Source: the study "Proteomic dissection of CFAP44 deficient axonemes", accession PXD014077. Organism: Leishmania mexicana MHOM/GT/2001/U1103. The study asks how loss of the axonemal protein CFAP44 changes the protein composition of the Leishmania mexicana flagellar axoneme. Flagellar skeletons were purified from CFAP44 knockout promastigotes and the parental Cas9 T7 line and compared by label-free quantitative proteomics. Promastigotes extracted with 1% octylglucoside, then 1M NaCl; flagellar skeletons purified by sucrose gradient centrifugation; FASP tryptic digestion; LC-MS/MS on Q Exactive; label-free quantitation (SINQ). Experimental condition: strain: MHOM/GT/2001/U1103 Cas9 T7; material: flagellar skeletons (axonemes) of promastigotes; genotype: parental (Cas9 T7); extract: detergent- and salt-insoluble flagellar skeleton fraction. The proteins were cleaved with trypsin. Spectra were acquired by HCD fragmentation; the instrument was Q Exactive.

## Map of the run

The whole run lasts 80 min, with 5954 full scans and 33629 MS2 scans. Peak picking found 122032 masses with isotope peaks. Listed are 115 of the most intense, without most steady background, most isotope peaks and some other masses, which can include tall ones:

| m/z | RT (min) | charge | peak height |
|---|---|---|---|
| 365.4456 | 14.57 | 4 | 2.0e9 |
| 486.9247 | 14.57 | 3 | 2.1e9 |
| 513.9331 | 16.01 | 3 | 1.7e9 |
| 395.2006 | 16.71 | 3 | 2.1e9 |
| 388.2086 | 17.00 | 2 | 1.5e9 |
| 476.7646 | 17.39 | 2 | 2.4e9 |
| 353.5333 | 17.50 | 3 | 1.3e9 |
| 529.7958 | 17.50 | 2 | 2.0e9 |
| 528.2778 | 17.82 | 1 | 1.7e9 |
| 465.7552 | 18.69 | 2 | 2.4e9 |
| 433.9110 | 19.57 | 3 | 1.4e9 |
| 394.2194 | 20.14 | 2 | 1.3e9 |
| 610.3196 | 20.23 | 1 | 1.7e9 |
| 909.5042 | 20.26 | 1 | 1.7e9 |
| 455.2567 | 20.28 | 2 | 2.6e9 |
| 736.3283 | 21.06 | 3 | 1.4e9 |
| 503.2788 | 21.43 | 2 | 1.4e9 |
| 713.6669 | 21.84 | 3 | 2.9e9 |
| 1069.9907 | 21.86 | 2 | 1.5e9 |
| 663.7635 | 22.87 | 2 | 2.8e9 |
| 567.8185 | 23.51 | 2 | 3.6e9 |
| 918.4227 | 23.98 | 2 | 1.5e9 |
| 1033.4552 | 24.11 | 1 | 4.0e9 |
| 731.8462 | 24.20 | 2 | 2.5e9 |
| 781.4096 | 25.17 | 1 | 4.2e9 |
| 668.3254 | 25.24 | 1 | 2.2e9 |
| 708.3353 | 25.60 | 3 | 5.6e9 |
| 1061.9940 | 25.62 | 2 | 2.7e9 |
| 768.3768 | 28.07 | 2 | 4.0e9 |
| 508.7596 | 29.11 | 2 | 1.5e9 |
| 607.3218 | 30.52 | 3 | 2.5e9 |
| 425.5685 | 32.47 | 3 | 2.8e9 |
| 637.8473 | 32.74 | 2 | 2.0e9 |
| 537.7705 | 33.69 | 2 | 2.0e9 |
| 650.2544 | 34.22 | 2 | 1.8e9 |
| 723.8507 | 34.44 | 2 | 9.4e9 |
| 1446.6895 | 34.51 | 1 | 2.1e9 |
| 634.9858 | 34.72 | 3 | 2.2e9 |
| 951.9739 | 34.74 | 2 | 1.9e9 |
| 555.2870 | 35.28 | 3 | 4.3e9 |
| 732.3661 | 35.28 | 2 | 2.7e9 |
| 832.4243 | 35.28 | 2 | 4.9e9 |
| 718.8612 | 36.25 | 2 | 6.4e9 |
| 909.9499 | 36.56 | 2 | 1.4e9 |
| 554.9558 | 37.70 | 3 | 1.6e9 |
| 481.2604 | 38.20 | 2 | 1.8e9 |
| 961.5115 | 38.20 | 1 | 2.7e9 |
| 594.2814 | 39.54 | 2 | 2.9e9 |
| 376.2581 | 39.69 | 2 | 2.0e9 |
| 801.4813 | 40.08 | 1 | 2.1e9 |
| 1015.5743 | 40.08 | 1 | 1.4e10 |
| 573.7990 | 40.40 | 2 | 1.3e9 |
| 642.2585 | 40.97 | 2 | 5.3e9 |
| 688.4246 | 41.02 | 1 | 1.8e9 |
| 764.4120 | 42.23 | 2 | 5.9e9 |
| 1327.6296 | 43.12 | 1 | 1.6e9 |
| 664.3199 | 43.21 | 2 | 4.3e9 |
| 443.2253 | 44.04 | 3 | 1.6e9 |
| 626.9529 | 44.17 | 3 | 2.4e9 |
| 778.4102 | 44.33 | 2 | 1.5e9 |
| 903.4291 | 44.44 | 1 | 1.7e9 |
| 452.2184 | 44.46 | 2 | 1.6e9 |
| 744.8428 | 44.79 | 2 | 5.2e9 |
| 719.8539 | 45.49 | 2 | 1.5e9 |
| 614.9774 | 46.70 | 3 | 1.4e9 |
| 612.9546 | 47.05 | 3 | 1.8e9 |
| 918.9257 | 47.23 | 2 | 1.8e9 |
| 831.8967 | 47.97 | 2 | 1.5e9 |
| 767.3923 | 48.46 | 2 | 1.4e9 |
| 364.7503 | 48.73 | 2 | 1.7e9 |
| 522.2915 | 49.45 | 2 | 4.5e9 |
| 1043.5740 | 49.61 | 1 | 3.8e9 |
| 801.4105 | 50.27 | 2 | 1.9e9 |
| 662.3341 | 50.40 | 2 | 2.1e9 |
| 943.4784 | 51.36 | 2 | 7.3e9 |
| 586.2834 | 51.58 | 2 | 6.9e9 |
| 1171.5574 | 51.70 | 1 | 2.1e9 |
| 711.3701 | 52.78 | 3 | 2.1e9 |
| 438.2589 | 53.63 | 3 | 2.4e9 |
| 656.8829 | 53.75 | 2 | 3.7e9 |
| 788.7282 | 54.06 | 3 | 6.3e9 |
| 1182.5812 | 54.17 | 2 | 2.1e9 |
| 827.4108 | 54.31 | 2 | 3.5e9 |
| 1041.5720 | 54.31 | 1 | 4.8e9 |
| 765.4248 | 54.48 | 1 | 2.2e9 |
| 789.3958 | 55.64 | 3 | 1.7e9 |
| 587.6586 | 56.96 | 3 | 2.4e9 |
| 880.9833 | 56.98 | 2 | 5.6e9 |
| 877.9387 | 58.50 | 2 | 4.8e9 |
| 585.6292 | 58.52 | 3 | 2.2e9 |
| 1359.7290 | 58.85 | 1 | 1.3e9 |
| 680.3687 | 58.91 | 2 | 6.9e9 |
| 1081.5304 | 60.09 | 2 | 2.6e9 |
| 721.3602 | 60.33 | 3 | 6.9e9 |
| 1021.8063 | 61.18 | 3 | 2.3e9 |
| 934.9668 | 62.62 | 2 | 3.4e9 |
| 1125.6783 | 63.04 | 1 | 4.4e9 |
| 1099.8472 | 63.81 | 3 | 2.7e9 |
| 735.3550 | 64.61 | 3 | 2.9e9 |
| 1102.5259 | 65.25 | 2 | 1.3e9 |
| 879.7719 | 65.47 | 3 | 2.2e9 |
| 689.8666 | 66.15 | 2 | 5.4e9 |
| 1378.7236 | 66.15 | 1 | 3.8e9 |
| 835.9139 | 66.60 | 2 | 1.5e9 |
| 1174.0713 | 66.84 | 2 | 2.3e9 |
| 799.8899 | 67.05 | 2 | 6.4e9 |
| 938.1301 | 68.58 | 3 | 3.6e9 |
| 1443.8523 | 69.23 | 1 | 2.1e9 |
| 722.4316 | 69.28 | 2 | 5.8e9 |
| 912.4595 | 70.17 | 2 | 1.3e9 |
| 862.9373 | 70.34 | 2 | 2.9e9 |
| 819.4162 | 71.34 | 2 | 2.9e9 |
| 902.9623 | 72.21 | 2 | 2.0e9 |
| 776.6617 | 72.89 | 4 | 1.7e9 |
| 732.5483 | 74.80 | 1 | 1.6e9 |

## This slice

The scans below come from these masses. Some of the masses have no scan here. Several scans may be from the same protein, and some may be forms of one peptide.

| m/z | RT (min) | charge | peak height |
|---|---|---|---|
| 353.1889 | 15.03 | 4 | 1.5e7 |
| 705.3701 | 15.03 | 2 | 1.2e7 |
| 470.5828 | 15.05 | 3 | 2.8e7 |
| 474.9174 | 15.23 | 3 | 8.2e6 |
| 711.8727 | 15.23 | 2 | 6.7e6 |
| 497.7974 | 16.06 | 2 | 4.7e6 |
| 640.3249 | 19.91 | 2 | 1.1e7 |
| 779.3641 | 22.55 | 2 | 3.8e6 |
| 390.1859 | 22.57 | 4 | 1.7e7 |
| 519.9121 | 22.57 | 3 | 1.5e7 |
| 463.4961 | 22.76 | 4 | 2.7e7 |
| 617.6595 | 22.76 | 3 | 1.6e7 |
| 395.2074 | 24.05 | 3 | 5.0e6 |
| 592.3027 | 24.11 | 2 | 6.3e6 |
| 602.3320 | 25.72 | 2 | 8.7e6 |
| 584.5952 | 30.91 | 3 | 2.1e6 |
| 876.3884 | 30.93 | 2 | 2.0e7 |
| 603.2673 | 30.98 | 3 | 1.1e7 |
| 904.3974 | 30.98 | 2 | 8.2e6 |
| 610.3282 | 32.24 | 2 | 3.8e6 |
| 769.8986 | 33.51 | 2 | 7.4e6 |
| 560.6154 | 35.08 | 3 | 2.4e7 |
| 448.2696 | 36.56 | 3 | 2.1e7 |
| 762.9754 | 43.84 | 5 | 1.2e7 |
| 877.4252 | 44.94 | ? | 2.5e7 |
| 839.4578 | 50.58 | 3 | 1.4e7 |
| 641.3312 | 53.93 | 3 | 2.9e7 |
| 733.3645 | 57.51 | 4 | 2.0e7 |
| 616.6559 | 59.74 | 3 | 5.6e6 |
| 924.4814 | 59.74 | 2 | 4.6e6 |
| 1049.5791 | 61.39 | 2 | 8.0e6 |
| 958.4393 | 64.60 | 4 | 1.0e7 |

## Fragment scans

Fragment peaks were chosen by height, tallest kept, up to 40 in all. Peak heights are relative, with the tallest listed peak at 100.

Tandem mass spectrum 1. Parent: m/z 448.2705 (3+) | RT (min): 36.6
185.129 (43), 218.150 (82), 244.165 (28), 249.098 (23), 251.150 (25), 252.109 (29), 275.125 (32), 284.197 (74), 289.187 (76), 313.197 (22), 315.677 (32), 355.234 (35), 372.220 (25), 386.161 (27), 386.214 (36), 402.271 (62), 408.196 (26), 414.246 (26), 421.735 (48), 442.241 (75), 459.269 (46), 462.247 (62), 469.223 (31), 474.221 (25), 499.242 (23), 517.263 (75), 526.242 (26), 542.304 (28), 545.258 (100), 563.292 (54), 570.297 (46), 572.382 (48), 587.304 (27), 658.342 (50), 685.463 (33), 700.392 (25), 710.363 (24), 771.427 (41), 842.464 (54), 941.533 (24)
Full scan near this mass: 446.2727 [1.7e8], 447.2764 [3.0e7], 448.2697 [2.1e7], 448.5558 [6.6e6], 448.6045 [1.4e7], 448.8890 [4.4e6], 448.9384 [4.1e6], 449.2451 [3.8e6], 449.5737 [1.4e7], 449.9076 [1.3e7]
Leading candidate: AAQHHLLAVLAAK
Estimated probability: 99%
Peak assignments:
185.129 43 internal LA
218.150 82 y(2)
244.165 28 unknown
249.098 23 unknown
251.150 25 internal HL
252.109 29 unknown
275.125 32 internal HH
284.197 74 internal LAV
289.187 76 y(3)
313.197 22 unknown
315.677 32 unknown
355.234 35 internal AVLA
372.220 25 unknown
386.161 27 unknown
386.214 36 b(7)++
402.271 62 y(4)
408.196 26 b(4)
414.246 26 unknown
421.735 48 b(8)++
442.241 75 unknown
459.269 46 unknown
462.247 62 unknown
469.223 31 unknown
474.221 25 internal AQHH
499.242 23 unknown
517.263 75 a(5)
526.242 26 unknown
542.304 28 unknown
545.258 100 b(5)
563.292 54 unknown
570.297 46 unknown
572.382 48 y(6)
587.304 27 unknown
658.342 50 b(6)
685.463 33 y(7)
700.392 25 unknown
710.363 24 unknown
771.427 41 b(7)
842.464 54 b(8)
941.533 24 b(9)
Further peaks fit a co-eluting peptide: RVGEQFTGM[+15.9949]FR, 3+, precursor 448.56. Ions: 313.197 b(3) | 442.241 b(4) | 469.223 y(3) | 526.242 y(4) | 570.297 b(5)

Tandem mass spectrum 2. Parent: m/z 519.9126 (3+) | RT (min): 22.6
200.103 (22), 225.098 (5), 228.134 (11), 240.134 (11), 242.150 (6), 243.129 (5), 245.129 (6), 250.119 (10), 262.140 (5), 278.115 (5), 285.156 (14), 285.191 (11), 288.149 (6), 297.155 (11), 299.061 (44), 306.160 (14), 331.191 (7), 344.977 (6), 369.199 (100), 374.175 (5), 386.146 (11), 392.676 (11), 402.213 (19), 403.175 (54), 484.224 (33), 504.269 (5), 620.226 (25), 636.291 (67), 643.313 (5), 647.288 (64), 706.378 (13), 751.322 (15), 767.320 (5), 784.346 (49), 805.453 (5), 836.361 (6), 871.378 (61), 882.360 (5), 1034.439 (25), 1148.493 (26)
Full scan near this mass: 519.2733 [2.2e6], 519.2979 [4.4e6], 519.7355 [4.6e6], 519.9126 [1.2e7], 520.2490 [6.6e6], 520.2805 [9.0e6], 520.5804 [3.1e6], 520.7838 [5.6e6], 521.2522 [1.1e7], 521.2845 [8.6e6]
Leading candidate: PAAGLNYSHYDGHR
Estimated probability: 99%
Peak assignments:
200.103 22 internal AAG
225.098 5 internal SH
228.134 11 internal LN
240.134 11 b(3)
242.150 6 internal AGL
243.129 5 unknown
245.129 6 unknown
250.119 10 internal NY-CO
262.140 5 unknown
278.115 5 internal NY
285.156 14 internal GLN
285.191 11 unknown
288.149 6 unknown
297.155 11 b(4)
299.061 44 unknown
306.160 14 unknown
331.191 7 unknown
344.977 6 unknown
369.199 100 y(3)
374.175 5 unknown
386.146 11 unknown
392.676 11 y(6)++
402.213 19 unknown
403.175 54 unknown
484.224 33 y(4)
504.269 5 unknown
620.226 25 unknown
636.291 67 unknown
643.313 5 unknown
647.288 64 y(5)
706.378 13 unknown
751.322 15 unknown
767.320 5 y(6)-NH3
784.346 49 y(6)
805.453 5 unknown
836.361 6 unknown
871.378 61 y(7)
882.360 5 unknown
1034.439 25 y(8)
1148.493 26 y(9)

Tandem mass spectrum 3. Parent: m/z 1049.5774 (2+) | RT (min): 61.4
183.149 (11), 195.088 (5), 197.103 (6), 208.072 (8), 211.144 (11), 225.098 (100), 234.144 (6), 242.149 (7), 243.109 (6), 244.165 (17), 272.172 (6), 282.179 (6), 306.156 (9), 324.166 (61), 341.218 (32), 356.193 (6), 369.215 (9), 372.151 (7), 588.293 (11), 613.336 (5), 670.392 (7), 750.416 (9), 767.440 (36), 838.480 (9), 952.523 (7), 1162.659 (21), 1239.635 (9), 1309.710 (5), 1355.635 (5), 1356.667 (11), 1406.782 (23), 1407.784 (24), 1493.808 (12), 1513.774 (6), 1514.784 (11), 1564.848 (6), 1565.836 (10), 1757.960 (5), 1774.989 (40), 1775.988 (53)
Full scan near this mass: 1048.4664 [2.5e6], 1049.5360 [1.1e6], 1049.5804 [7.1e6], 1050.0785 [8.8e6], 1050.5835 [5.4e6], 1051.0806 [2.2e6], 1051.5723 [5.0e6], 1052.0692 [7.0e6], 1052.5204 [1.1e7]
Leading candidate: SHVPLASPFPLNAPPPLTSR
Estimated probability: 99%
Peak assignments:
183.149 11 internal PL-CO
195.088 5 unknown
197.103 6 a(2)
208.072 8 unknown
211.144 11 internal PL
225.098 100 b(2)
234.144 6 unknown
242.149 7 unknown
243.109 6 unknown
244.165 17 unknown
272.172 6 unknown
282.179 6 internal PLA
306.156 9 b(3)-H2O
324.166 61 b(3)
341.218 32 unknown
356.193 6 unknown
369.215 9 internal PLAS
372.151 7 unknown
588.293 11 unknown
613.336 5 internal PLASPF
670.392 7 y(6)
750.416 9 y(7)-NH3
767.440 36 y(7)
838.480 9 y(8)
952.523 7 y(9)
1162.659 21 y(11)
1239.635 9 unknown
1309.710 5 unknown
1355.635 5 unknown
1356.667 11 unknown
1406.782 23 y(13)
1407.784 24 y(13) 13C
1493.808 12 y(14)
1513.774 6 unknown
1514.784 11 unknown
1564.848 6 y(15)
1565.836 10 unknown
1757.960 5 y(17)-NH3
1774.989 40 y(17)
1775.988 53 y(17) 13C

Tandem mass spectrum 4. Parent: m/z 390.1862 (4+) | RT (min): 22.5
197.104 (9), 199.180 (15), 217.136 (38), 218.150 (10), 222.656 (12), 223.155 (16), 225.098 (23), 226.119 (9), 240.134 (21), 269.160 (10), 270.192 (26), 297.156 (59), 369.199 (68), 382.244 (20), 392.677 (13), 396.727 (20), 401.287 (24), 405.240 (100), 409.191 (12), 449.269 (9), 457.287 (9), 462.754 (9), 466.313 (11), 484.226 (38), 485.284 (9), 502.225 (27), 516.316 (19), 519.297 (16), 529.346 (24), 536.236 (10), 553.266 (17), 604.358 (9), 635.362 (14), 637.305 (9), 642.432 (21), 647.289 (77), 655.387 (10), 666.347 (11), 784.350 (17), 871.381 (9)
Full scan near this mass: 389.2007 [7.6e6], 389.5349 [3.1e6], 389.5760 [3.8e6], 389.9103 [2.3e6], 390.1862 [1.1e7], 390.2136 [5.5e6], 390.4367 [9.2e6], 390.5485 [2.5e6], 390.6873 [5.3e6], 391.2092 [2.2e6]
The same neutral mass as scan 2, in a different charge state and at about the same time. Shared peaks include that scan's b(3), b(4), y(3), y(4), y(5), y(6), y(6)++ and y(7).
Leading candidate: PAAGLNYSHYDGHR
Estimated probability: 99%
Peak assignments:
197.104 9 unknown
199.180 15 unknown
217.136 38 unknown
218.150 10 unknown
222.656 12 unknown
223.155 16 unknown
225.098 23 unknown
226.119 9 unknown
240.134 21 b(3)
269.160 10 a(4)
270.192 26 unknown
297.156 59 b(4)
369.199 68 y(3)
382.244 20 unknown
392.677 13 y(6)++
396.727 20 unknown
401.287 24 unknown
405.240 100 unknown
409.191 12 unknown
449.269 9 unknown
457.287 9 unknown
462.754 9 unknown
466.313 11 unknown
484.226 38 y(4)
485.284 9 unknown
502.225 27 unknown
516.316 19 unknown
519.297 16 unknown
529.346 24 unknown
536.236 10 unknown
553.266 17 unknown
604.358 9 unknown
635.362 14 unknown
637.305 9 unknown
642.432 21 unknown
647.289 77 y(5)
655.387 10 unknown
666.347 11 unknown
784.350 17 y(6)
871.381 9 y(7)

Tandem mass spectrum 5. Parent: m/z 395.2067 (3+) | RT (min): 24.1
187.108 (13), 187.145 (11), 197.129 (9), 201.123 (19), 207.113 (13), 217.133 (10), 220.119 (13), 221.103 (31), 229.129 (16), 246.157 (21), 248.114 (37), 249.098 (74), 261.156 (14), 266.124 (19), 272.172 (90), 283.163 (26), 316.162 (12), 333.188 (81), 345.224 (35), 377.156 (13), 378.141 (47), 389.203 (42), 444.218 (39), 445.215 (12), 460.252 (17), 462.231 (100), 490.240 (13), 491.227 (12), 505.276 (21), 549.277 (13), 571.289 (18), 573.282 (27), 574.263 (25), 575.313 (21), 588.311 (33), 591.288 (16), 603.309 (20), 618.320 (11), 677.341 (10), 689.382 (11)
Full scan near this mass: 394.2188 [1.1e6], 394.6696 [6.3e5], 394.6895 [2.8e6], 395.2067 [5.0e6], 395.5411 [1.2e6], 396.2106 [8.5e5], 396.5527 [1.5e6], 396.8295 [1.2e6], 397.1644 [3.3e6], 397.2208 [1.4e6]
Leading candidate: QHELTLESAR
Estimated probability: 99%
Peak assignments:
187.108 13 unknown
187.145 11 unknown
197.129 9 unknown
201.123 19 unknown
207.113 13 unknown
217.133 10 unknown
220.119 13 unknown
221.103 31 unknown
229.129 16 y(2)-NH3
246.157 21 y(2)
248.114 37 b(2)-H2O
249.098 74 b(2)-NH3
261.156 14 unknown
266.124 19 b(2)
272.172 90 unknown
283.163 26 unknown
316.162 12 y(3)-NH3
333.188 81 y(3)
345.224 35 unknown
377.156 13 b(3)-H2O
378.141 47 b(3)-NH3
389.203 42 precursor-H2O+++
444.218 39 y(4)-H2O
445.215 12 unknown
460.252 17 unknown
462.231 100 y(4)
490.240 13 b(4)-H2O
491.227 12 b(4)-NH3
505.276 21 unknown
549.277 13 unknown
571.289 18 unknown
573.282 27 unknown
574.263 25 unknown
575.313 21 y(5)
588.311 33 unknown
591.288 16 b(5)-H2O
603.309 20 unknown
618.320 11 unknown
677.341 10 unknown
689.382 11 unknown

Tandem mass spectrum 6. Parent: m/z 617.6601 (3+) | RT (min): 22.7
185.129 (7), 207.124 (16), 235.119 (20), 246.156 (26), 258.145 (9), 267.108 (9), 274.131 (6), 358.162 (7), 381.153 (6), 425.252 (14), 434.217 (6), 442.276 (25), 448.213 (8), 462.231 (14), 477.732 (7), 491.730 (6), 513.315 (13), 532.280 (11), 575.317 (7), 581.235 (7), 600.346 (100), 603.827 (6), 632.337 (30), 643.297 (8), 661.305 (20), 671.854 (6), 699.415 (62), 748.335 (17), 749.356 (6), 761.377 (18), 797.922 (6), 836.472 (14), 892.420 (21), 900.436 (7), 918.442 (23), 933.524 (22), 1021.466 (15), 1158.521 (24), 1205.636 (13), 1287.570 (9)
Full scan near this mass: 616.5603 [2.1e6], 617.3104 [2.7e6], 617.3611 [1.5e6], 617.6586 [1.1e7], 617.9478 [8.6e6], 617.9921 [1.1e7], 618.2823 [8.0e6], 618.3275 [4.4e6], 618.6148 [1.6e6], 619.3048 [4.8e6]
Leading candidate: AVSPGPHGGSAPHVSAPVAR
Estimated probability: 99%
Peak assignments:
185.129 7 unknown
207.124 16 internal PH-CO
235.119 20 internal PH
246.156 26 y(2)
258.145 9 b(3)
267.108 9 unknown
274.131 6 unknown
358.162 7 unknown
381.153 6 unknown
425.252 14 y(4)-NH3
434.217 6 unknown
442.276 25 y(4)
448.213 8 unknown
462.231 14 unknown
477.732 7 unknown
491.730 6 unknown
513.315 13 y(5)
532.280 11 unknown
575.317 7 unknown
581.235 7 unknown
600.346 100 y(6)
603.827 6 unknown
632.337 30 unknown
643.297 8 unknown
661.305 20 unknown
671.854 6 y(14)++
699.415 62 y(7)
748.335 17 unknown
749.356 6 unknown
761.377 18 unknown
797.922 6 unknown
836.472 14 y(8)
892.420 21 unknown
900.436 7 b(11)-H2O
918.442 23 b(11)
933.524 22 y(9)
1021.466 15 unknown
1158.521 24 unknown
1205.636 13 y(13)
1287.570 9 unknown

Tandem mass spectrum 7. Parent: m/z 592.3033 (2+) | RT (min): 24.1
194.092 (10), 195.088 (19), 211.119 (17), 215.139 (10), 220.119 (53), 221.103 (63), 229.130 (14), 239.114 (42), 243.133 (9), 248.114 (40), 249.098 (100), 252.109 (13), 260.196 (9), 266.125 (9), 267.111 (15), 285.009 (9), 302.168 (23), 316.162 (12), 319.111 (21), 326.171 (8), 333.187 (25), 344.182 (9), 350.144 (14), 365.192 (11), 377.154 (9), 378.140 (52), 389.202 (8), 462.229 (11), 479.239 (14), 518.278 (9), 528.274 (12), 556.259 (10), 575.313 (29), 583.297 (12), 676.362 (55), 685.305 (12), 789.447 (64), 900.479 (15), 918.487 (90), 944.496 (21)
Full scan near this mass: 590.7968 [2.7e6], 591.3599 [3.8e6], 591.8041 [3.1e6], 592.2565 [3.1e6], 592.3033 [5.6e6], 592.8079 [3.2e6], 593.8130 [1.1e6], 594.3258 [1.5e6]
The same neutral mass as scan 5, in a different charge state and at about the same time. Shared peaks include that scan's b(2), y(3), y(4) and y(5).
Leading candidate: QHELTLESAR
Estimated probability: 90%
Peak assignments:
194.092 10 unknown
195.088 19 unknown
211.119 17 unknown
215.139 10 internal LT
220.119 53 unknown
221.103 63 unknown
229.130 14 y(2)-NH3
239.114 42 unknown
243.133 9 internal EL
248.114 40 b(2)-H2O
249.098 100 b(2)-NH3
252.109 13 unknown
260.196 9 unknown
266.125 9 b(2)
267.111 15 unknown
285.009 9 unknown
302.168 23 unknown
316.162 12 y(3)-NH3
319.111 21 unknown
326.171 8 internal ELT-H2O
333.187 25 y(3)
344.182 9 internal ELT
350.144 14 unknown
365.192 11 unknown
377.154 9 b(3)-H2O
378.140 52 b(3)-NH3
389.202 8 unknown
462.229 11 y(4)
479.239 14 unknown
518.278 9 unknown
528.274 12 y(9)++
556.259 10 unknown
575.313 29 y(5)
583.297 12 precursor-H2O++
676.362 55 y(6)
685.305 12 unknown
789.447 64 y(7)
900.479 15 y(8)-H2O
918.487 90 y(8)
944.496 21 unknown

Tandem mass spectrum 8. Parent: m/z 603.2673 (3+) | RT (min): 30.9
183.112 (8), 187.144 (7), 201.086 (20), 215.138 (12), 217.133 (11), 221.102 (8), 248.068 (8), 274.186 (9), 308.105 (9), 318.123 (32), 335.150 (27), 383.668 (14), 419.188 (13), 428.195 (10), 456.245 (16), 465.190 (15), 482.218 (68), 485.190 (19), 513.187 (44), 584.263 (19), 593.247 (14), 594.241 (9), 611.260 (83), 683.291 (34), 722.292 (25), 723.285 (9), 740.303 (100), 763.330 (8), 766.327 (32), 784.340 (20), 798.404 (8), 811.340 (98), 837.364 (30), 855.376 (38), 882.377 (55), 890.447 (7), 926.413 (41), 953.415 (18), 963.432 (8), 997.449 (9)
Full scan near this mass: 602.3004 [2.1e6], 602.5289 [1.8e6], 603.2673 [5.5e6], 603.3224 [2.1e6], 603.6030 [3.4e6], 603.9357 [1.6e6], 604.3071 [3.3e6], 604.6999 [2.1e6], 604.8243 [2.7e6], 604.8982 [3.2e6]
Leading candidate: SC[+57.0215]QHVATAAAAEEFC[+57.0215]R
Estimated probability: 99%
Peak assignments:
183.112 8 unknown
187.144 7 unknown
201.086 20 internal AE
215.138 12 unknown
217.133 11 unknown
221.102 8 unknown
248.068 8 b(2)
274.186 9 unknown
308.105 9 internal FC[+57.0215]
318.123 32 y(2)-NH3
335.150 27 y(2)
383.668 14 b(7)-H2O++
419.188 13 b(8)-H2O++
428.195 10 b(8)++
456.245 16 unknown
465.190 15 y(3)-NH3
482.218 68 y(3)
485.190 19 a(4)
513.187 44 b(4)
584.263 19 unknown
593.247 14 y(4)-H2O
594.241 9 b(5)-H2O
611.260 83 y(4)
683.291 34 b(6)
722.292 25 y(5)-H2O
723.285 9 unknown
740.303 100 y(5)
763.330 8 unknown
766.327 32 b(7)-H2O
784.340 20 b(7)
798.404 8 unknown
811.340 98 y(6)
837.364 30 b(8)-H2O
855.376 38 b(8)
882.377 55 y(7)
890.447 7 unknown
926.413 41 b(9)
953.415 18 y(8)
963.432 8 unknown
997.449 9 b(10)

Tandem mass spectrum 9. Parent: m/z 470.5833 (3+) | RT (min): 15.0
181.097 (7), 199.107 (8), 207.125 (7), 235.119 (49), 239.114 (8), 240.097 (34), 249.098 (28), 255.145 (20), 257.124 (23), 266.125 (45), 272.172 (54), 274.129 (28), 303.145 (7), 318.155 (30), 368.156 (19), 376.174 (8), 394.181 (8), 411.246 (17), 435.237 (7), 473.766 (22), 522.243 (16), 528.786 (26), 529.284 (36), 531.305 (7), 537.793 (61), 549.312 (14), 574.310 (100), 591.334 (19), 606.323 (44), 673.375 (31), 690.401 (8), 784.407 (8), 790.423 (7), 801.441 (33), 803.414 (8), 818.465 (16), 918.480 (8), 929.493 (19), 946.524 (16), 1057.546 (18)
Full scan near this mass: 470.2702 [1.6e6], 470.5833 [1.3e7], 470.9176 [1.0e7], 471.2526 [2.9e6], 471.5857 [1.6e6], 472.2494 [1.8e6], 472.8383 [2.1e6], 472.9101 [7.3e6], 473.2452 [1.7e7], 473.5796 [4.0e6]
Leading candidate: TPHQQQVYRPR
Estimated probability: 99%
Peak assignments:
181.097 7 b(2)-H2O
199.107 8 b(2)
207.125 7 internal PH-CO
235.119 49 internal PH
239.114 8 unknown
240.097 34 unknown
249.098 28 unknown
255.145 20 y(2)-NH3
257.124 23 internal QQ
266.125 45 internal HQ
272.172 54 y(2)
274.129 28 unknown
303.145 7 unknown
318.155 30 b(3)-H2O
368.156 19 unknown
376.174 8 unknown
394.181 8 internal HQQ
411.246 17 y(3)-NH3
435.237 7 unknown
473.766 22 y(7)++
522.243 16 internal HQQQ
528.786 26 unknown
529.284 36 y(8)-NH3++
531.305 7 unknown
537.793 61 y(8)++
549.312 14 unknown
574.310 100 y(4)-NH3
591.334 19 y(4)
606.323 44 y(9)++
673.375 31 y(5)-NH3
690.401 8 y(5)
784.407 8 unknown
790.423 7 unknown
801.441 33 y(6)-NH3
803.414 8 unknown
818.465 16 y(6)
918.480 8 unknown
929.493 19 y(7)-NH3
946.524 16 y(7)
1057.546 18 y(8)-NH3

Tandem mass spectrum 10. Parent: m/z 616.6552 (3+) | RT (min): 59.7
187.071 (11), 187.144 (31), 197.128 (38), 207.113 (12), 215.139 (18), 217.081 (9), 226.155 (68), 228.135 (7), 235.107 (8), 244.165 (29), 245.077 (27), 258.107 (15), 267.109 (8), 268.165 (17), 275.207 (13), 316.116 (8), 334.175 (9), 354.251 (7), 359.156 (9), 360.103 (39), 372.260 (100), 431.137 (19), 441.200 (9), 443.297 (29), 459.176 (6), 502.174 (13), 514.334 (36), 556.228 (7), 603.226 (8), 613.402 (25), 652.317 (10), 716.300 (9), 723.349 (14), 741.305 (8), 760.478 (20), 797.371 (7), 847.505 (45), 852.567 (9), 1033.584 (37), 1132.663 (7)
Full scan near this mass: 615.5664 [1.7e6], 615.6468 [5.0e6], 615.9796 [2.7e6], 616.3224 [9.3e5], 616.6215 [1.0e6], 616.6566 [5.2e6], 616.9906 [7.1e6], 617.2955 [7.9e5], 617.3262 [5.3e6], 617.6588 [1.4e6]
Leading candidate: LTAADEDVWSFVAAPKK
Estimated probability: 99%
Peak assignments:
187.071 11 internal AD
187.144 31 a(2)
197.128 38 b(2)-H2O
207.113 12 internal SF-CO
215.139 18 b(2)
217.081 9 internal DE-CO
226.155 68 internal PK
228.135 7 unknown
235.107 8 internal SF
244.165 29 unknown
245.077 27 internal DE
258.107 15 internal AAD
267.109 8 unknown
268.165 17 b(3)-H2O
275.207 13 y(2)
316.116 8 internal ADE
334.175 9 internal SFV
354.251 7 y(3)-H2O
359.156 9 internal TAAD
360.103 39 internal DED
372.260 100 y(3)
431.137 19 internal ADED
441.200 9 unknown
443.297 29 y(4)
459.176 6 unknown
502.174 13 unknown
514.334 36 y(5)
556.228 7 unknown
603.226 8 unknown
613.402 25 y(6)
652.317 10 unknown
716.300 9 unknown
723.349 14 unknown
741.305 8 unknown
760.478 20 y(7)
797.371 7 b(8)-H2O
847.505 45 y(8)
852.567 9 unknown
1033.584 37 y(9)
1132.663 7 unknown

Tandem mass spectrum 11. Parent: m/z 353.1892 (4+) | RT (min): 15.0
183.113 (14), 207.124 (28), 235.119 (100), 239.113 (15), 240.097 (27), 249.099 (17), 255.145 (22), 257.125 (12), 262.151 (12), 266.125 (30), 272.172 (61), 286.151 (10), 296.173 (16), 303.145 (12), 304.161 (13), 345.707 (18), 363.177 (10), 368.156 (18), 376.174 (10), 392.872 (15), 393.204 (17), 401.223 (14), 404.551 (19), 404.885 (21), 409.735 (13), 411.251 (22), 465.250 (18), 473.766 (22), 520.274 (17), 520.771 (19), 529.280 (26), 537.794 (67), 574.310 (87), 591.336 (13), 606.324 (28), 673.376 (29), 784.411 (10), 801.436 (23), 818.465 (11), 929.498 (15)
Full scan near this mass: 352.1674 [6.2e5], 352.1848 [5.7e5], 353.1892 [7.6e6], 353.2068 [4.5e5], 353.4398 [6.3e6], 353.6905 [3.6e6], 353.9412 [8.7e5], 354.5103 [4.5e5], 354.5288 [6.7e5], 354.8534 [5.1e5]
The same neutral mass as scan 9, at another charge and at about the same time. Shared peaks include that scan's y(2), y(4), y(6), y(7)++, y(8)++ and y(9)++.
Leading candidate: TPHQQQVYRPR
Estimated probability: 99%
Peak assignments:
183.113 14 unknown
207.124 28 internal PH-CO
235.119 100 internal PH
239.113 15 unknown
240.097 27 unknown
249.099 17 unknown
255.145 22 y(2)-NH3
257.125 12 internal QQ
262.151 12 unknown
266.125 30 internal HQ
272.172 61 y(2)
286.151 10 unknown
296.173 16 y(4)++
303.145 12 unknown
304.161 13 unknown
345.707 18 y(5)++
363.177 10 internal PHQ
368.156 18 unknown
376.174 10 unknown
392.872 15 unknown
393.204 17 unknown
401.223 14 y(6)-NH3++
404.551 19 y(9)+++
404.885 21 y(9)+++ 13C
409.735 13 y(6)++
411.251 22 y(3)-NH3
465.250 18 y(7)-NH3++
473.766 22 y(7)++
520.274 17 unknown
520.771 19 unknown
529.280 26 y(8)-NH3++
537.794 67 y(8)++
574.310 87 y(4)-NH3
591.336 13 y(4)
606.324 28 y(9)++
673.376 29 y(5)-NH3
784.411 10 unknown
801.436 23 y(6)-NH3
818.465 11 y(6)
929.498 15 y(7)-NH3

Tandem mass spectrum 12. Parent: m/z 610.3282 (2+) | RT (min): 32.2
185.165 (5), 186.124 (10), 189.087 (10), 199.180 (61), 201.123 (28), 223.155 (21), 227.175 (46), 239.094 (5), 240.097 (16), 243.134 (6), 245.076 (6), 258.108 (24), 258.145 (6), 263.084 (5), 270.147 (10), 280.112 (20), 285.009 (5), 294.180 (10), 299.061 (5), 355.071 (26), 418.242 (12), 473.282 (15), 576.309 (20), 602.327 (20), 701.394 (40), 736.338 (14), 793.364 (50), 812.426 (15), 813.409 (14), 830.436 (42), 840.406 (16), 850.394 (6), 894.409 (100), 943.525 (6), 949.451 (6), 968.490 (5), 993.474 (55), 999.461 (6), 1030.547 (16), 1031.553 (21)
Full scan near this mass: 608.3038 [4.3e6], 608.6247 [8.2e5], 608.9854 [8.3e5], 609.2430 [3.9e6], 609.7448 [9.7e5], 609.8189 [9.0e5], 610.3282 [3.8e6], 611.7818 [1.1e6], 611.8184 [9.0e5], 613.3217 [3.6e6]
Leading candidate: LLVTGC[+57.0215]SAGSVR
Estimated probability: 99%
Peak assignments:
185.165 5 unknown
186.124 10 unknown
189.087 10 unknown
199.180 61 a(2)
201.123 28 internal VT
223.155 21 unknown
227.175 46 b(2)
239.094 5 unknown
240.097 16 unknown
243.134 6 unknown
245.076 6 unknown
258.108 24 unknown
258.145 6 internal VTG
263.084 5 unknown
270.147 10 unknown
280.112 20 unknown
285.009 5 unknown
294.180 10 unknown
299.061 5 unknown
355.071 26 unknown
418.242 12 y(4)
473.282 15 unknown
576.309 20 y(6)
602.327 20 unknown
701.394 40 unknown
736.338 14 y(7)
793.364 50 y(8)
812.426 15 unknown
813.409 14 unknown
830.436 42 unknown
840.406 16 unknown
850.394 6 unknown
894.409 100 y(9)
943.525 6 unknown
949.451 6 unknown
968.490 5 unknown
993.474 55 y(10)
999.461 6 unknown
1030.547 16 unknown
1031.553 21 unknown

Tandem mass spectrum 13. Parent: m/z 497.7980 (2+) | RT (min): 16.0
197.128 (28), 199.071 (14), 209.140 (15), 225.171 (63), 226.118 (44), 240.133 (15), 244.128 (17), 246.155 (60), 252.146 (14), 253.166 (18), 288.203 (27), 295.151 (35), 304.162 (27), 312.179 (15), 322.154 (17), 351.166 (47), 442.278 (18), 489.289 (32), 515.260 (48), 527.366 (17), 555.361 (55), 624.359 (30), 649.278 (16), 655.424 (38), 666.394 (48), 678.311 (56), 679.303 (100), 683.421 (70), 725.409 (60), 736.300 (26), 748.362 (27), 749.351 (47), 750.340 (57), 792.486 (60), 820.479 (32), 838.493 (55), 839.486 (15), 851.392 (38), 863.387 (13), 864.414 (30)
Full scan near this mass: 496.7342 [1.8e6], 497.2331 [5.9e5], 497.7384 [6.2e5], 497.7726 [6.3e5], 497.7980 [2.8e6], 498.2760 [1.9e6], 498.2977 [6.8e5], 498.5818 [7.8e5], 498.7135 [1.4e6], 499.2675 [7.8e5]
Leading candidate: RLTALQHR
Estimated probability: 99%
Peak assignments:
197.128 28 unknown
199.071 14 unknown
209.140 15 unknown
225.171 63 unknown
226.118 44 unknown
240.133 15 unknown
244.128 17 unknown
246.155 60 unknown
252.146 14 unknown
253.166 18 b(2)-NH3
288.203 27 unknown
295.151 35 y(2)-NH3
304.162 27 unknown
312.179 15 y(2)
322.154 17 unknown
351.166 47 unknown
442.278 18 b(4)
489.289 32 precursor-NH3++
515.260 48 unknown
527.366 17 a(5)
555.361 55 b(5)
624.359 30 y(5)
649.278 16 unknown
655.424 38 a(6)
666.394 48 b(6)-NH3
678.311 56 unknown
679.303 100 unknown
683.421 70 b(6)
725.409 60 y(6)
736.300 26 unknown
748.362 27 unknown
749.351 47 unknown
750.340 57 unknown
792.486 60 a(7)
820.479 32 b(7)
838.493 55 y(7)
839.486 15 unknown
851.392 38 unknown
863.387 13 unknown
864.414 30 unknown

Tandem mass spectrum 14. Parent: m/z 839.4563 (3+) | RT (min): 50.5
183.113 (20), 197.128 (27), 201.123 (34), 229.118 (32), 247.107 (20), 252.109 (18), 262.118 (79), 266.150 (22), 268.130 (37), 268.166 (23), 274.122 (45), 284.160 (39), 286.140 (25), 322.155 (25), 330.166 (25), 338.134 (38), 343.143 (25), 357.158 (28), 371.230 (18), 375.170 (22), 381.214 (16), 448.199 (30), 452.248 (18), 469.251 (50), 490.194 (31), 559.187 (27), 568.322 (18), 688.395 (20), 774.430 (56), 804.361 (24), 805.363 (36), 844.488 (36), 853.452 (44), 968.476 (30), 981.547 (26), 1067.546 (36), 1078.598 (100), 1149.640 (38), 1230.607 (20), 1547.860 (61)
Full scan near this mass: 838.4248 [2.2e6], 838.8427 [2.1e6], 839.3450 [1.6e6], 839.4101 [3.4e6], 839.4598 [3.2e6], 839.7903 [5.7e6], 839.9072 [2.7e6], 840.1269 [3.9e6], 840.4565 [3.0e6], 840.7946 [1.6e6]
Leading candidate: IC[+57.0215]TVEVAPVPSTIAPHGVATQQLK
Estimated probability: 90%
Peak assignments:
183.113 20 unknown
197.128 27 unknown
201.123 34 unknown
229.118 32 unknown
247.107 20 unknown
252.109 18 unknown
262.118 79 unknown
266.150 22 internal VPS-H2O
268.130 37 internal PST-H2O
268.166 23 internal VAP
274.122 45 b(2)
284.160 39 internal VPS
286.140 25 internal PST
322.155 25 unknown
330.166 25 internal TVE
338.134 38 unknown
343.143 25 unknown
357.158 28 b(3)-H2O
371.230 18 y(3)-NH3
375.170 22 b(3)
381.214 16 internal PVPS
448.199 30 unknown
452.248 18 unknown
469.251 50 unknown
490.194 31 internal C[+57.0215]TVE
559.187 27 unknown
568.322 18 unknown
688.395 20 y(6)
774.430 56 y(15)++
804.361 24 unknown
805.363 36 unknown
844.488 36 y(8)
853.452 44 unknown
968.476 30 unknown
981.547 26 y(9)
1067.546 36 unknown
1078.598 100 y(10)
1149.640 38 y(11)
1230.607 20 unknown
1547.860 61 y(15)

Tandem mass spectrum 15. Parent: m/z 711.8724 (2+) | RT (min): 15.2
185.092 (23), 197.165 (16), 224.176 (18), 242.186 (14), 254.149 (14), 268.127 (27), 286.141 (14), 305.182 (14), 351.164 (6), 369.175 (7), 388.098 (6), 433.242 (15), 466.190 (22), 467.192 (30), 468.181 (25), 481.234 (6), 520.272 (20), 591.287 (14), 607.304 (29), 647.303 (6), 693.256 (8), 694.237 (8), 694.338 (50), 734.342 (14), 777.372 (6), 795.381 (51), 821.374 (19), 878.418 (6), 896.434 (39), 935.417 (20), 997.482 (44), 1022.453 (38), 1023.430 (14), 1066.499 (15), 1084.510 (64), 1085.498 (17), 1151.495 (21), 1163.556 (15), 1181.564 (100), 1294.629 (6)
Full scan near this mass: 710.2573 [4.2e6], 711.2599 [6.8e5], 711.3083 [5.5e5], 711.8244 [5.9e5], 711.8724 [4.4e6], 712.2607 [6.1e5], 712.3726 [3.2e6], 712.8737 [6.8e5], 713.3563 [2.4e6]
Leading candidate: KLPSTTTSSSGAGTK
Estimated probability: 90%
Peak assignments:
185.092 23 internal PS
197.165 16 unknown
224.176 18 b(2)-H2O
242.186 14 b(2)
254.149 14 unknown
268.127 27 internal PST-H2O
286.141 14 internal PST
305.182 14 y(3)
351.164 6 unknown
369.175 7 unknown
388.098 6 unknown
433.242 15 y(5)
466.190 22 unknown
467.192 30 unknown
468.181 25 unknown
481.234 6 unknown
520.272 20 y(6)
591.287 14 y(13)++
607.304 29 y(7)
647.303 6 unknown
693.256 8 unknown
694.237 8 unknown
694.338 50 y(8)
734.342 14 unknown
777.372 6 y(9)-H2O
795.381 51 y(9)
821.374 19 unknown
878.418 6 y(10)-H2O
896.434 39 y(10)
935.417 20 unknown
997.482 44 y(11)
1022.453 38 unknown
1023.430 14 unknown
1066.499 15 y(12)-H2O
1084.510 64 y(12)
1085.498 17 unknown
1151.495 21 unknown
1163.556 15 y(13)-H2O
1181.564 100 y(13)
1294.629 6 unknown

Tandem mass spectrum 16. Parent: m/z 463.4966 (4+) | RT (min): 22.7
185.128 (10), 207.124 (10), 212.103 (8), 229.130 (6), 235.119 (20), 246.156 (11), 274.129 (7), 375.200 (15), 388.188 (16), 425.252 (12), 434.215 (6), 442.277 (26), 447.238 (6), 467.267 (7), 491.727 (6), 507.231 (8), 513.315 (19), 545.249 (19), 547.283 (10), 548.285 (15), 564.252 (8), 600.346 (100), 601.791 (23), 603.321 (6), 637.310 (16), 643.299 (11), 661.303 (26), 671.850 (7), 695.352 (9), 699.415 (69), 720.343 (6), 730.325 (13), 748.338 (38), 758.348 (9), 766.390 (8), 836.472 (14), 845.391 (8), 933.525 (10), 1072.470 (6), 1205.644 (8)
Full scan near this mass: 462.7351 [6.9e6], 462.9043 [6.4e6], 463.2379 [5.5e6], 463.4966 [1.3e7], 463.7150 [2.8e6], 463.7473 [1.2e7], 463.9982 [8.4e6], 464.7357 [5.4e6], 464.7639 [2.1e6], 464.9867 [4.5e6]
Same neutral mass as scan 6, at another charge and at about the same time. Recurring here: scan 6's y(4), y(5), y(6), y(7), y(8), y(9), y(13) and y(14)++.
Leading candidate: AVSPGPHGGSAPHVSAPVAR
Estimated probability: 90%
Peak assignments:
185.128 10 unknown
207.124 10 internal PH-CO
212.103 8 unknown
229.130 6 y(2)-NH3
235.119 20 internal PH
246.156 11 y(2)
274.129 7 unknown
375.200 15 unknown
388.188 16 unknown
425.252 12 y(4)-NH3
434.215 6 unknown
442.277 26 y(4)
447.238 6 unknown
467.267 7 y(9)++
491.727 6 unknown
507.231 8 internal PHGGSA
513.315 19 y(5)
545.249 19 unknown
547.283 10 unknown
548.285 15 unknown
564.252 8 unknown
600.346 100 y(6)
601.791 23 unknown
603.321 6 y(13)++
637.310 16 unknown
643.299 11 unknown
661.303 26 unknown
671.850 7 y(14)++
695.352 9 unknown
699.415 69 y(7)
720.343 6 unknown
730.325 13 unknown
748.338 38 unknown
758.348 9 unknown
766.390 8 unknown
836.472 14 y(8)
845.391 8 unknown
933.525 10 y(9)
1072.470 6 unknown
1205.644 8 y(13)

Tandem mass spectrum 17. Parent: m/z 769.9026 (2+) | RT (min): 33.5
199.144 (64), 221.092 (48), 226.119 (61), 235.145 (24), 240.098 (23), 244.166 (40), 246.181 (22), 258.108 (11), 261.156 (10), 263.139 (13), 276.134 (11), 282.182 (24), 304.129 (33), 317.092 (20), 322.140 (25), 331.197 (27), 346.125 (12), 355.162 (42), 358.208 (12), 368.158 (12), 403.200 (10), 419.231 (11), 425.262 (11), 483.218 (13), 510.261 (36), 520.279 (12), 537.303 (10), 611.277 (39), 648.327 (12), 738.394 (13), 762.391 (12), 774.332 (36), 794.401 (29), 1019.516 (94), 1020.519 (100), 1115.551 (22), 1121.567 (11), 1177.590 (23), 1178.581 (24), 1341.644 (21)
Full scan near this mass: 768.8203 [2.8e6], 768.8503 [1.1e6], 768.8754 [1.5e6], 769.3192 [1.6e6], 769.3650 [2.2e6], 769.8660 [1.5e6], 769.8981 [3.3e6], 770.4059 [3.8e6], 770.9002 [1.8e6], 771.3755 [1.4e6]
Leading candidate: VVYGTPQEQQYVK
Estimated probability: 90%
Peak assignments:
199.144 64 b(2)
221.092 48 unknown
226.119 61 unknown
235.145 24 unknown
240.098 23 unknown
244.166 40 unknown
246.181 22 y(2)
258.108 11 unknown
261.156 10 unknown
263.139 13 unknown
276.134 11 unknown
282.182 24 unknown
304.129 33 internal YGT-H2O
317.092 20 unknown
322.140 25 internal YGT
331.197 27 unknown
346.125 12 unknown
355.162 42 internal PQE
358.208 12 unknown
368.158 12 unknown
403.200 10 unknown
419.231 11 b(4)
425.262 11 unknown
483.218 13 internal PQEQ
510.261 36 y(8)++
520.279 12 b(5)
537.303 10 y(4)
611.277 39 internal PQEQQ
648.327 12 y(5)-NH3
738.394 13 unknown
762.391 12 unknown
774.332 36 unknown
794.401 29 y(6)
1019.516 94 y(8)
1020.519 100 y(8) 13C
1115.551 22 unknown
1121.567 11 unknown
1177.590 23 y(10)
1178.581 24 unknown
1341.644 21 unknown

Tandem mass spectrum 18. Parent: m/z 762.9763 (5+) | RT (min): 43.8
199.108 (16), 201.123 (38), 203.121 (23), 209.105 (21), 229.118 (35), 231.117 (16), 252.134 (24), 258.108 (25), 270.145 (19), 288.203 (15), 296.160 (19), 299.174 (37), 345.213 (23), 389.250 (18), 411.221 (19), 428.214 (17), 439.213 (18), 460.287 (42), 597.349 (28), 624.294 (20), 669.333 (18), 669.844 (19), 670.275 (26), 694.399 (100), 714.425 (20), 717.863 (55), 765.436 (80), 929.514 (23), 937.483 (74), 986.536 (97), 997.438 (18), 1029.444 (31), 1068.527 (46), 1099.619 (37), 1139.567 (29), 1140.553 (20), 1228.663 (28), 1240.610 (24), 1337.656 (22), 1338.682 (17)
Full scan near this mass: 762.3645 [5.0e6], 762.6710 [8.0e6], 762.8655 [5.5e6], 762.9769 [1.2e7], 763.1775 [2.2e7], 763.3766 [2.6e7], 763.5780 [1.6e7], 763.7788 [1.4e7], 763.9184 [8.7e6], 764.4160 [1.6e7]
Leading candidate: VMAHNATTSC[+57.0215]LLIDREHGLQEPPTAMGDAPHAITR
Estimated probability: 90%
Peak assignments:
199.108 16 internal PT
201.123 38 internal ID-CO
203.121 23 a(2)
209.105 21 internal AH
229.118 35 internal ID
231.117 16 b(2)
252.134 24 internal PTA-H2O
258.108 25 internal QE
270.145 19 internal PTA
288.203 15 unknown
296.160 19 internal PPT
299.174 37 y(5)++
345.213 23 unknown
389.250 18 y(3)
411.221 19 unknown
428.214 17 internal GLQE
439.213 18 b(4)
460.287 42 y(4)
597.349 28 y(5)
624.294 20 b(6)
669.333 18 y(13)++
669.844 19 unknown
670.275 26 unknown
694.399 100 y(6)
714.425 20 unknown
717.863 55 y(14)++
765.436 80 y(7)
929.514 23 unknown
937.483 74 y(9)
986.536 97 unknown
997.438 18 unknown
1029.444 31 unknown
1068.527 46 y(10)
1099.619 37 unknown
1139.567 29 y(11)
1140.553 20 unknown
1228.663 28 unknown
1240.610 24 y(12)
1337.656 22 y(13)
1338.682 17 unknown

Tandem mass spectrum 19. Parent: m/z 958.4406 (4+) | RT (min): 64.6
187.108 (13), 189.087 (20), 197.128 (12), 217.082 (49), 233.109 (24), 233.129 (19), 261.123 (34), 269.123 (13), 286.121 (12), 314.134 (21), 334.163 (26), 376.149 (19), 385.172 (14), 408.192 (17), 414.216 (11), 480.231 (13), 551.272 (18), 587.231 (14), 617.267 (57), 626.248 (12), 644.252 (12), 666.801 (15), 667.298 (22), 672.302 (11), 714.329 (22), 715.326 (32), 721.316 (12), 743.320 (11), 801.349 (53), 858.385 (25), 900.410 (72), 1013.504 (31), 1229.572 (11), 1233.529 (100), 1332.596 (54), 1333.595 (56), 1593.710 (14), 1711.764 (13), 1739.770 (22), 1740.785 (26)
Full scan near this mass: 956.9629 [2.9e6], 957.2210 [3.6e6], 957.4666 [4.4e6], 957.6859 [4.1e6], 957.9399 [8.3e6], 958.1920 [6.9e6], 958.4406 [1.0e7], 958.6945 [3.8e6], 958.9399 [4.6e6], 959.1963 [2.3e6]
Leading candidate: ARDHAYSGPYDVPYFPTDASDGVPGMKEEEVITDV via the M+3 peak
Estimated probability: 90%
Peak assignments:
187.108 13 unknown
189.087 20 internal TD-CO
197.128 12 internal VP
217.082 49 internal TD
233.109 24 unknown
233.129 19 internal PY-CO
261.123 34 internal PY
269.123 13 unknown
286.121 12 internal PGM
314.134 21 internal PTD
334.163 26 y(3)
376.149 19 internal PYD
385.172 14 internal PTDA
408.192 17 internal PYF
414.216 11 internal PGMK
480.231 13 b(4)
551.272 18 b(5)
587.231 14 internal PTDASD
617.267 57 b(11)++
626.248 12 unknown
644.252 12 unknown
666.801 15 b(12)++
667.298 22 b(12)++ 13C
672.302 11 internal PGMKEE
714.329 22 b(6)
715.326 32 b(13)++
721.316 12 internal PYFPTD
743.320 11 unknown
801.349 53 unknown
858.385 25 b(8)
900.410 72 unknown
1013.504 31 unknown
1229.572 11 unknown
1233.529 100 b(11)
1332.596 54 b(12)
1333.595 56 b(12) 13C
1593.710 14 unknown
1711.764 13 unknown
1739.770 22 b(15)
1740.785 26 b(15) 13C

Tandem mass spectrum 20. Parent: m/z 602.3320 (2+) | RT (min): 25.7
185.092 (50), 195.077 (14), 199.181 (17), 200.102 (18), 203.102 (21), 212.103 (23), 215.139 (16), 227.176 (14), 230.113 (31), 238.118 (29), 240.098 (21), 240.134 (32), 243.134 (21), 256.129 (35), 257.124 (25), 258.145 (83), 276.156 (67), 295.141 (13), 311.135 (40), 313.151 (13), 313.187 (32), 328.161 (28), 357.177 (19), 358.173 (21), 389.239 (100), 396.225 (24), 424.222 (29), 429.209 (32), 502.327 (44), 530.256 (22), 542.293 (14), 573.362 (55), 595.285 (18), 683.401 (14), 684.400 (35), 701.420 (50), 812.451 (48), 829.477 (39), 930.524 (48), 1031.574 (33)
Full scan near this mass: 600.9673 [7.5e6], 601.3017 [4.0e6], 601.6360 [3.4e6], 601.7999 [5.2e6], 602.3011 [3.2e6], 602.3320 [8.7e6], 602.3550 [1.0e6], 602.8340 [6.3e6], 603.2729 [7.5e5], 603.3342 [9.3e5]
Leading candidate: ATTTQQAILEK
Estimated probability: 99%
Peak assignments:
185.092 50 internal TT-H2O
195.077 14 unknown
199.181 17 internal IL-CO
200.102 18 internal QA
203.102 21 internal TT
212.103 23 internal TQ-H2O
215.139 16 internal LE-CO
227.176 14 internal IL
230.113 31 internal TQ
238.118 29 unknown
240.098 21 unknown
240.134 32 unknown
243.134 21 internal LE
256.129 35 b(3)-H2O
257.124 25 internal QQ
258.145 83 y(2)-H2O
276.156 67 y(2)
295.141 13 unknown
311.135 40 unknown
313.151 13 unknown
313.187 32 internal QAI
328.161 28 internal QQA
357.177 19 b(4)-H2O
358.173 21 internal TQQ
389.239 100 y(3)
396.225 24 unknown
424.222 29 unknown
429.209 32 internal TQQA
502.327 44 y(4)
530.256 22 unknown
542.293 14 unknown
573.362 55 y(5)
595.285 18 unknown
683.401 14 y(6)-H2O
684.400 35 y(6)-NH3
701.420 50 y(6)
812.451 48 y(7)-NH3
829.477 39 y(7)
930.524 48 y(8)
1031.574 33 y(9)

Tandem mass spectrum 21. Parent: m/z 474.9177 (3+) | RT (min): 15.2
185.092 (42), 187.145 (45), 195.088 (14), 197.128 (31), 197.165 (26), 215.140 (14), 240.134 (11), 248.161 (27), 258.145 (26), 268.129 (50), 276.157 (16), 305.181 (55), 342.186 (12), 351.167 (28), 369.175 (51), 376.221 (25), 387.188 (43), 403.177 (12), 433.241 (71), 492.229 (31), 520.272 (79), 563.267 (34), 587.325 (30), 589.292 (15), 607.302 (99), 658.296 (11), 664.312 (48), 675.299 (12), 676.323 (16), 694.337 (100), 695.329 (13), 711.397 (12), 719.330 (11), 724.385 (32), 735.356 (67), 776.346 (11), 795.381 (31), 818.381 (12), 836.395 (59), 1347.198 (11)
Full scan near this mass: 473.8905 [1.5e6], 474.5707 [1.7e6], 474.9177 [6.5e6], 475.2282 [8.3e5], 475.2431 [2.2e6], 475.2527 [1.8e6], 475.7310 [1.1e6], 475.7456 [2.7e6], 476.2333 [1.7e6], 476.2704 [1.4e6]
The same neutral mass as scan 15, at another charge and at about the same time. Recurring here: that scan's y(3), y(5), y(6), y(7), y(8) and y(9).
Leading candidate: KLPSTTTSSSGAGTK
Estimated probability: 99%
Peak assignments:
185.092 42 unknown
187.145 45 unknown
195.088 14 unknown
197.128 31 unknown
197.165 26 unknown
215.140 14 unknown
240.134 11 unknown
248.161 27 y(2)
258.145 26 unknown
268.129 50 unknown
276.157 16 unknown
305.181 55 y(3)
342.186 12 unknown
351.167 28 unknown
369.175 51 unknown
376.221 25 y(4)
387.188 43 internal PSTT
403.177 12 unknown
433.241 71 y(5)
492.229 31 unknown
520.272 79 y(6)
563.267 34 unknown
587.325 30 unknown
589.292 15 y(7)-H2O
607.302 99 y(7)
658.296 11 unknown
664.312 48 unknown
675.299 12 unknown
676.323 16 y(8)-H2O
694.337 100 y(8)
695.329 13 unknown
711.397 12 b(7)-H2O
719.330 11 unknown
724.385 32 unknown
735.356 67 unknown
776.346 11 unknown
795.381 31 y(9)
818.381 12 unknown
836.395 59 unknown
1347.198 11 unknown

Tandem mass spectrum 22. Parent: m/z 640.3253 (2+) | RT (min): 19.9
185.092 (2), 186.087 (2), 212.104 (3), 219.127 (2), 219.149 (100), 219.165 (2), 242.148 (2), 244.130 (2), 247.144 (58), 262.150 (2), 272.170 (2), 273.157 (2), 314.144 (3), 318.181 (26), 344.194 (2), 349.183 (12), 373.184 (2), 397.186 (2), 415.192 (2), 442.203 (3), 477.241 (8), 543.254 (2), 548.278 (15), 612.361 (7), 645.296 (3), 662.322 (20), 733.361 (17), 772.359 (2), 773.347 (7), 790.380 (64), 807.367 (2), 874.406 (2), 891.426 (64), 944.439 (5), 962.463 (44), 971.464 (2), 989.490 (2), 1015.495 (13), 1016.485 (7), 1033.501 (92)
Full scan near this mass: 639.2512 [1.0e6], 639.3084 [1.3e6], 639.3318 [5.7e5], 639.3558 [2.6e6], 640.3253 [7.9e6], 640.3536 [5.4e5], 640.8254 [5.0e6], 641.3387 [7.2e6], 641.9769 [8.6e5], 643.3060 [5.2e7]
Leading candidate: FVAATGANAQSSR
Estimated probability: 99%
Peak assignments:
185.092 2 unknown
186.087 2 internal AN
212.104 3 unknown
219.127 2 unknown
219.149 100 a(2)
219.165 2 unknown
242.148 2 internal VAA
244.130 2 internal AAT
247.144 58 b(2)
262.150 2 y(2)
272.170 2 unknown
273.157 2 unknown
314.144 3 internal NAQ
318.181 26 b(3)
344.194 2 unknown
349.183 12 y(3)
373.184 2 unknown
397.186 2 unknown
415.192 2 unknown
442.203 3 unknown
477.241 8 y(4)
543.254 2 unknown
548.278 15 y(5)
612.361 7 unknown
645.296 3 y(6)-NH3
662.322 20 y(6)
733.361 17 y(7)
772.359 2 unknown
773.347 7 y(8)-NH3
790.380 64 y(8)
807.367 2 unknown
874.406 2 y(9)-NH3
891.426 64 y(9)
944.439 5 unknown
962.463 44 y(10)
971.464 2 unknown
989.490 2 unknown
1015.495 13 y(11)-H2O
1016.485 7 unknown
1033.501 92 y(11)

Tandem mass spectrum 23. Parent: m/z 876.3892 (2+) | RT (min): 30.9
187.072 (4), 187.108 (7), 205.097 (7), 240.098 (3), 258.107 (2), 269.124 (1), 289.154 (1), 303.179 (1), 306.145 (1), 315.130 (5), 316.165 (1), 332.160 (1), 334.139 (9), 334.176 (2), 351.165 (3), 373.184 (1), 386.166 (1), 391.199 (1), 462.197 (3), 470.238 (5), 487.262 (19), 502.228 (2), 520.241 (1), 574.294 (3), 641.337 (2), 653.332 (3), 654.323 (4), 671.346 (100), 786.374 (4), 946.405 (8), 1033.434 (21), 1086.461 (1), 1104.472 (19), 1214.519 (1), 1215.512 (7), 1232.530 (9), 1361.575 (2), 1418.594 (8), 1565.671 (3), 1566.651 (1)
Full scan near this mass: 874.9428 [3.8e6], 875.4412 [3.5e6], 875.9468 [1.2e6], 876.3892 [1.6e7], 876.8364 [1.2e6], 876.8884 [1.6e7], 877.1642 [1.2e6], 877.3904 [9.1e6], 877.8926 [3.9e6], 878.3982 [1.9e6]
Leading candidate: SVFGEQASC[+57.0215]DPSPSQR
Estimated probability: 99%
Peak assignments:
187.072 4 internal GE
187.108 7 b(2)
205.097 7 internal FG
240.098 3 internal EQ-H2O
258.107 2 internal EQ
269.124 1 unknown
289.154 1 unknown
303.179 1 y(2)
306.145 1 unknown
315.130 5 internal GEQ
316.165 1 b(3)-H2O
332.160 1 unknown
334.139 9 internal FGE
334.176 2 b(3)
351.165 3 unknown
373.184 1 b(4)-H2O
386.166 1 internal GEQA
391.199 1 b(4)
462.197 3 internal FGEQ
470.238 5 y(4)-NH3
487.262 19 y(4)
502.228 2 b(5)-H2O
520.241 1 b(5)
574.294 3 y(5)
641.337 2 unknown
653.332 3 y(6)-H2O
654.323 4 y(6)-NH3
671.346 100 y(6)
786.374 4 y(7)
946.405 8 y(8)
1033.434 21 y(9)
1086.461 1 y(10)-H2O
1104.472 19 y(10)
1214.519 1 y(11)-H2O
1215.512 7 y(11)-NH3
1232.530 9 y(11)
1361.575 2 y(12)
1418.594 8 y(13)
1565.671 3 y(14)
1566.651 1 unknown

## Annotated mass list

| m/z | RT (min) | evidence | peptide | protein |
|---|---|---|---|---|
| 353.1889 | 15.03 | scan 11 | TPHQQQVYRPR | Uncharacterized protein (E9AZA5) |
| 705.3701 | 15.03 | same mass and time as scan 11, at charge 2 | TPHQQQVYRPR | Uncharacterized protein (E9AZA5) |
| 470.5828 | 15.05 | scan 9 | TPHQQQVYRPR | Uncharacterized protein (E9AZA5) |
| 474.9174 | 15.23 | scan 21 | KLPSTTTSSSGAGTK | Uncharacterized protein (E9AZE5) |
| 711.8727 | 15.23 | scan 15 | KLPSTTTSSSGAGTK | Uncharacterized protein (E9AZE5) |
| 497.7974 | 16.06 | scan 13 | RLTALQHR | Uncharacterized protein (E9AZA5) |
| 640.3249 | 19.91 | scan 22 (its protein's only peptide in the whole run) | FVAATGANAQSSR | Kinesin (E9ANN1) (rests on one peptide) |
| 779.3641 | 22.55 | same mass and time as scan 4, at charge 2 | PAAGLNYSHYDGHR | Uncharacterized protein (E9AZA5) |
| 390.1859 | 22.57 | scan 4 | PAAGLNYSHYDGHR | Uncharacterized protein (E9AZA5) |
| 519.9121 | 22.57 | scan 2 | PAAGLNYSHYDGHR | Uncharacterized protein (E9AZA5) |
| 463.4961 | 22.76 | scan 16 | AVSPGPHGGSAPHVSAPVAR | Uncharacterized protein (E9AZA5) |
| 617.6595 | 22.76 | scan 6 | AVSPGPHGGSAPHVSAPVAR | Uncharacterized protein (E9AZA5) |
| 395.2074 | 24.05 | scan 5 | QHELTLESAR | Uncharacterized protein (E9AZA5) |
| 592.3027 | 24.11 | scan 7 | QHELTLESAR | Uncharacterized protein (E9AZA5) |
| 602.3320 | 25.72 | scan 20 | ATTTQQAILEK | Uncharacterized protein (E9AZE5) |
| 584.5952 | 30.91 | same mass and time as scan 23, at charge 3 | SVFGEQASC[+57.0215]DPSPSQR | Uncharacterized protein (E9AZA5) |
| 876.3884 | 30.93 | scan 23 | SVFGEQASC[+57.0215]DPSPSQR | Uncharacterized protein (E9AZA5) |
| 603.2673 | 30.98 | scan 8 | SC[+57.0215]QHVATAAAAEEFC[+57.0215]R | Uncharacterized protein (E9AZE5) |
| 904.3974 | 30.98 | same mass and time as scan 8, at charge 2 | SC[+57.0215]QHVATAAAAEEFC[+57.0215]R | Uncharacterized protein (E9AZE5) |
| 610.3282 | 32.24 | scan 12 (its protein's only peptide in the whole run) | LLVTGC[+57.0215]SAGSVR | Uncharacterized protein (E9B3S8) (rests on one peptide) |
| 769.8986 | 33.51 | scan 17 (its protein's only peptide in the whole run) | VVYGTPQEQQYVK | SET domain-containing protein (E9AYR8) (rests on one peptide) |
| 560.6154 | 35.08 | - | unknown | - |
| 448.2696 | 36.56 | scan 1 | AAQHHLLAVLAAK | Uncharacterized protein (E9AZE5) |
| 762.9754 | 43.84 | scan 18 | VMAHNATTSC[+57.0215]LLIDREHGLQEPPTAMGDAPHAITR | Uncharacterized protein (E9AZA5) |
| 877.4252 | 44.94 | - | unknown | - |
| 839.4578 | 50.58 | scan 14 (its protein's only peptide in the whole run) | IC[+57.0215]TVEVAPVPSTIAPHGVATQQLK | AP-1 complex subunit gamma (E9B5J2) (rests on one peptide) |
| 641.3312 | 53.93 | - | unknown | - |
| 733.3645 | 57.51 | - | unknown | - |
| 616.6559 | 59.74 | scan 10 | LTAADEDVWSFVAAPKK | Uncharacterized protein (E9AZE5) |
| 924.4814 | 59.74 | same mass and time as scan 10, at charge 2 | LTAADEDVWSFVAAPKK | Uncharacterized protein (E9AZE5) |
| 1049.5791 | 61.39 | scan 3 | SHVPLASPFPLNAPPPLTSR | Uncharacterized protein (E9AZA5) |
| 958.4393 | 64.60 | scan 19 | ARDHAYSGPYDVPYFPTDASDGVPGMKEEEVITDV via the M+3 peak | Uncharacterized protein (E9AZA5) |

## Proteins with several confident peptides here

- Scans 1, 8, 10, 15, 20 and 21: 5 peptides of Uncharacterized protein (LMXM_27_2360, E9AZE5). These scans cover residues 91-107, 183-198, 308-320, 354-364 and 367-381 of its 385 residues.
- Scans 2, 3, 4, 5, 6, 7, 9, 11, 13, 16, 18, 19 and 23: 9 peptides of Uncharacterized protein (LMXM_27_2010, E9AZA5). These scans cover residues 5-24, 37-97, 131-148, 173-207 and 217-251 of its 251 residues.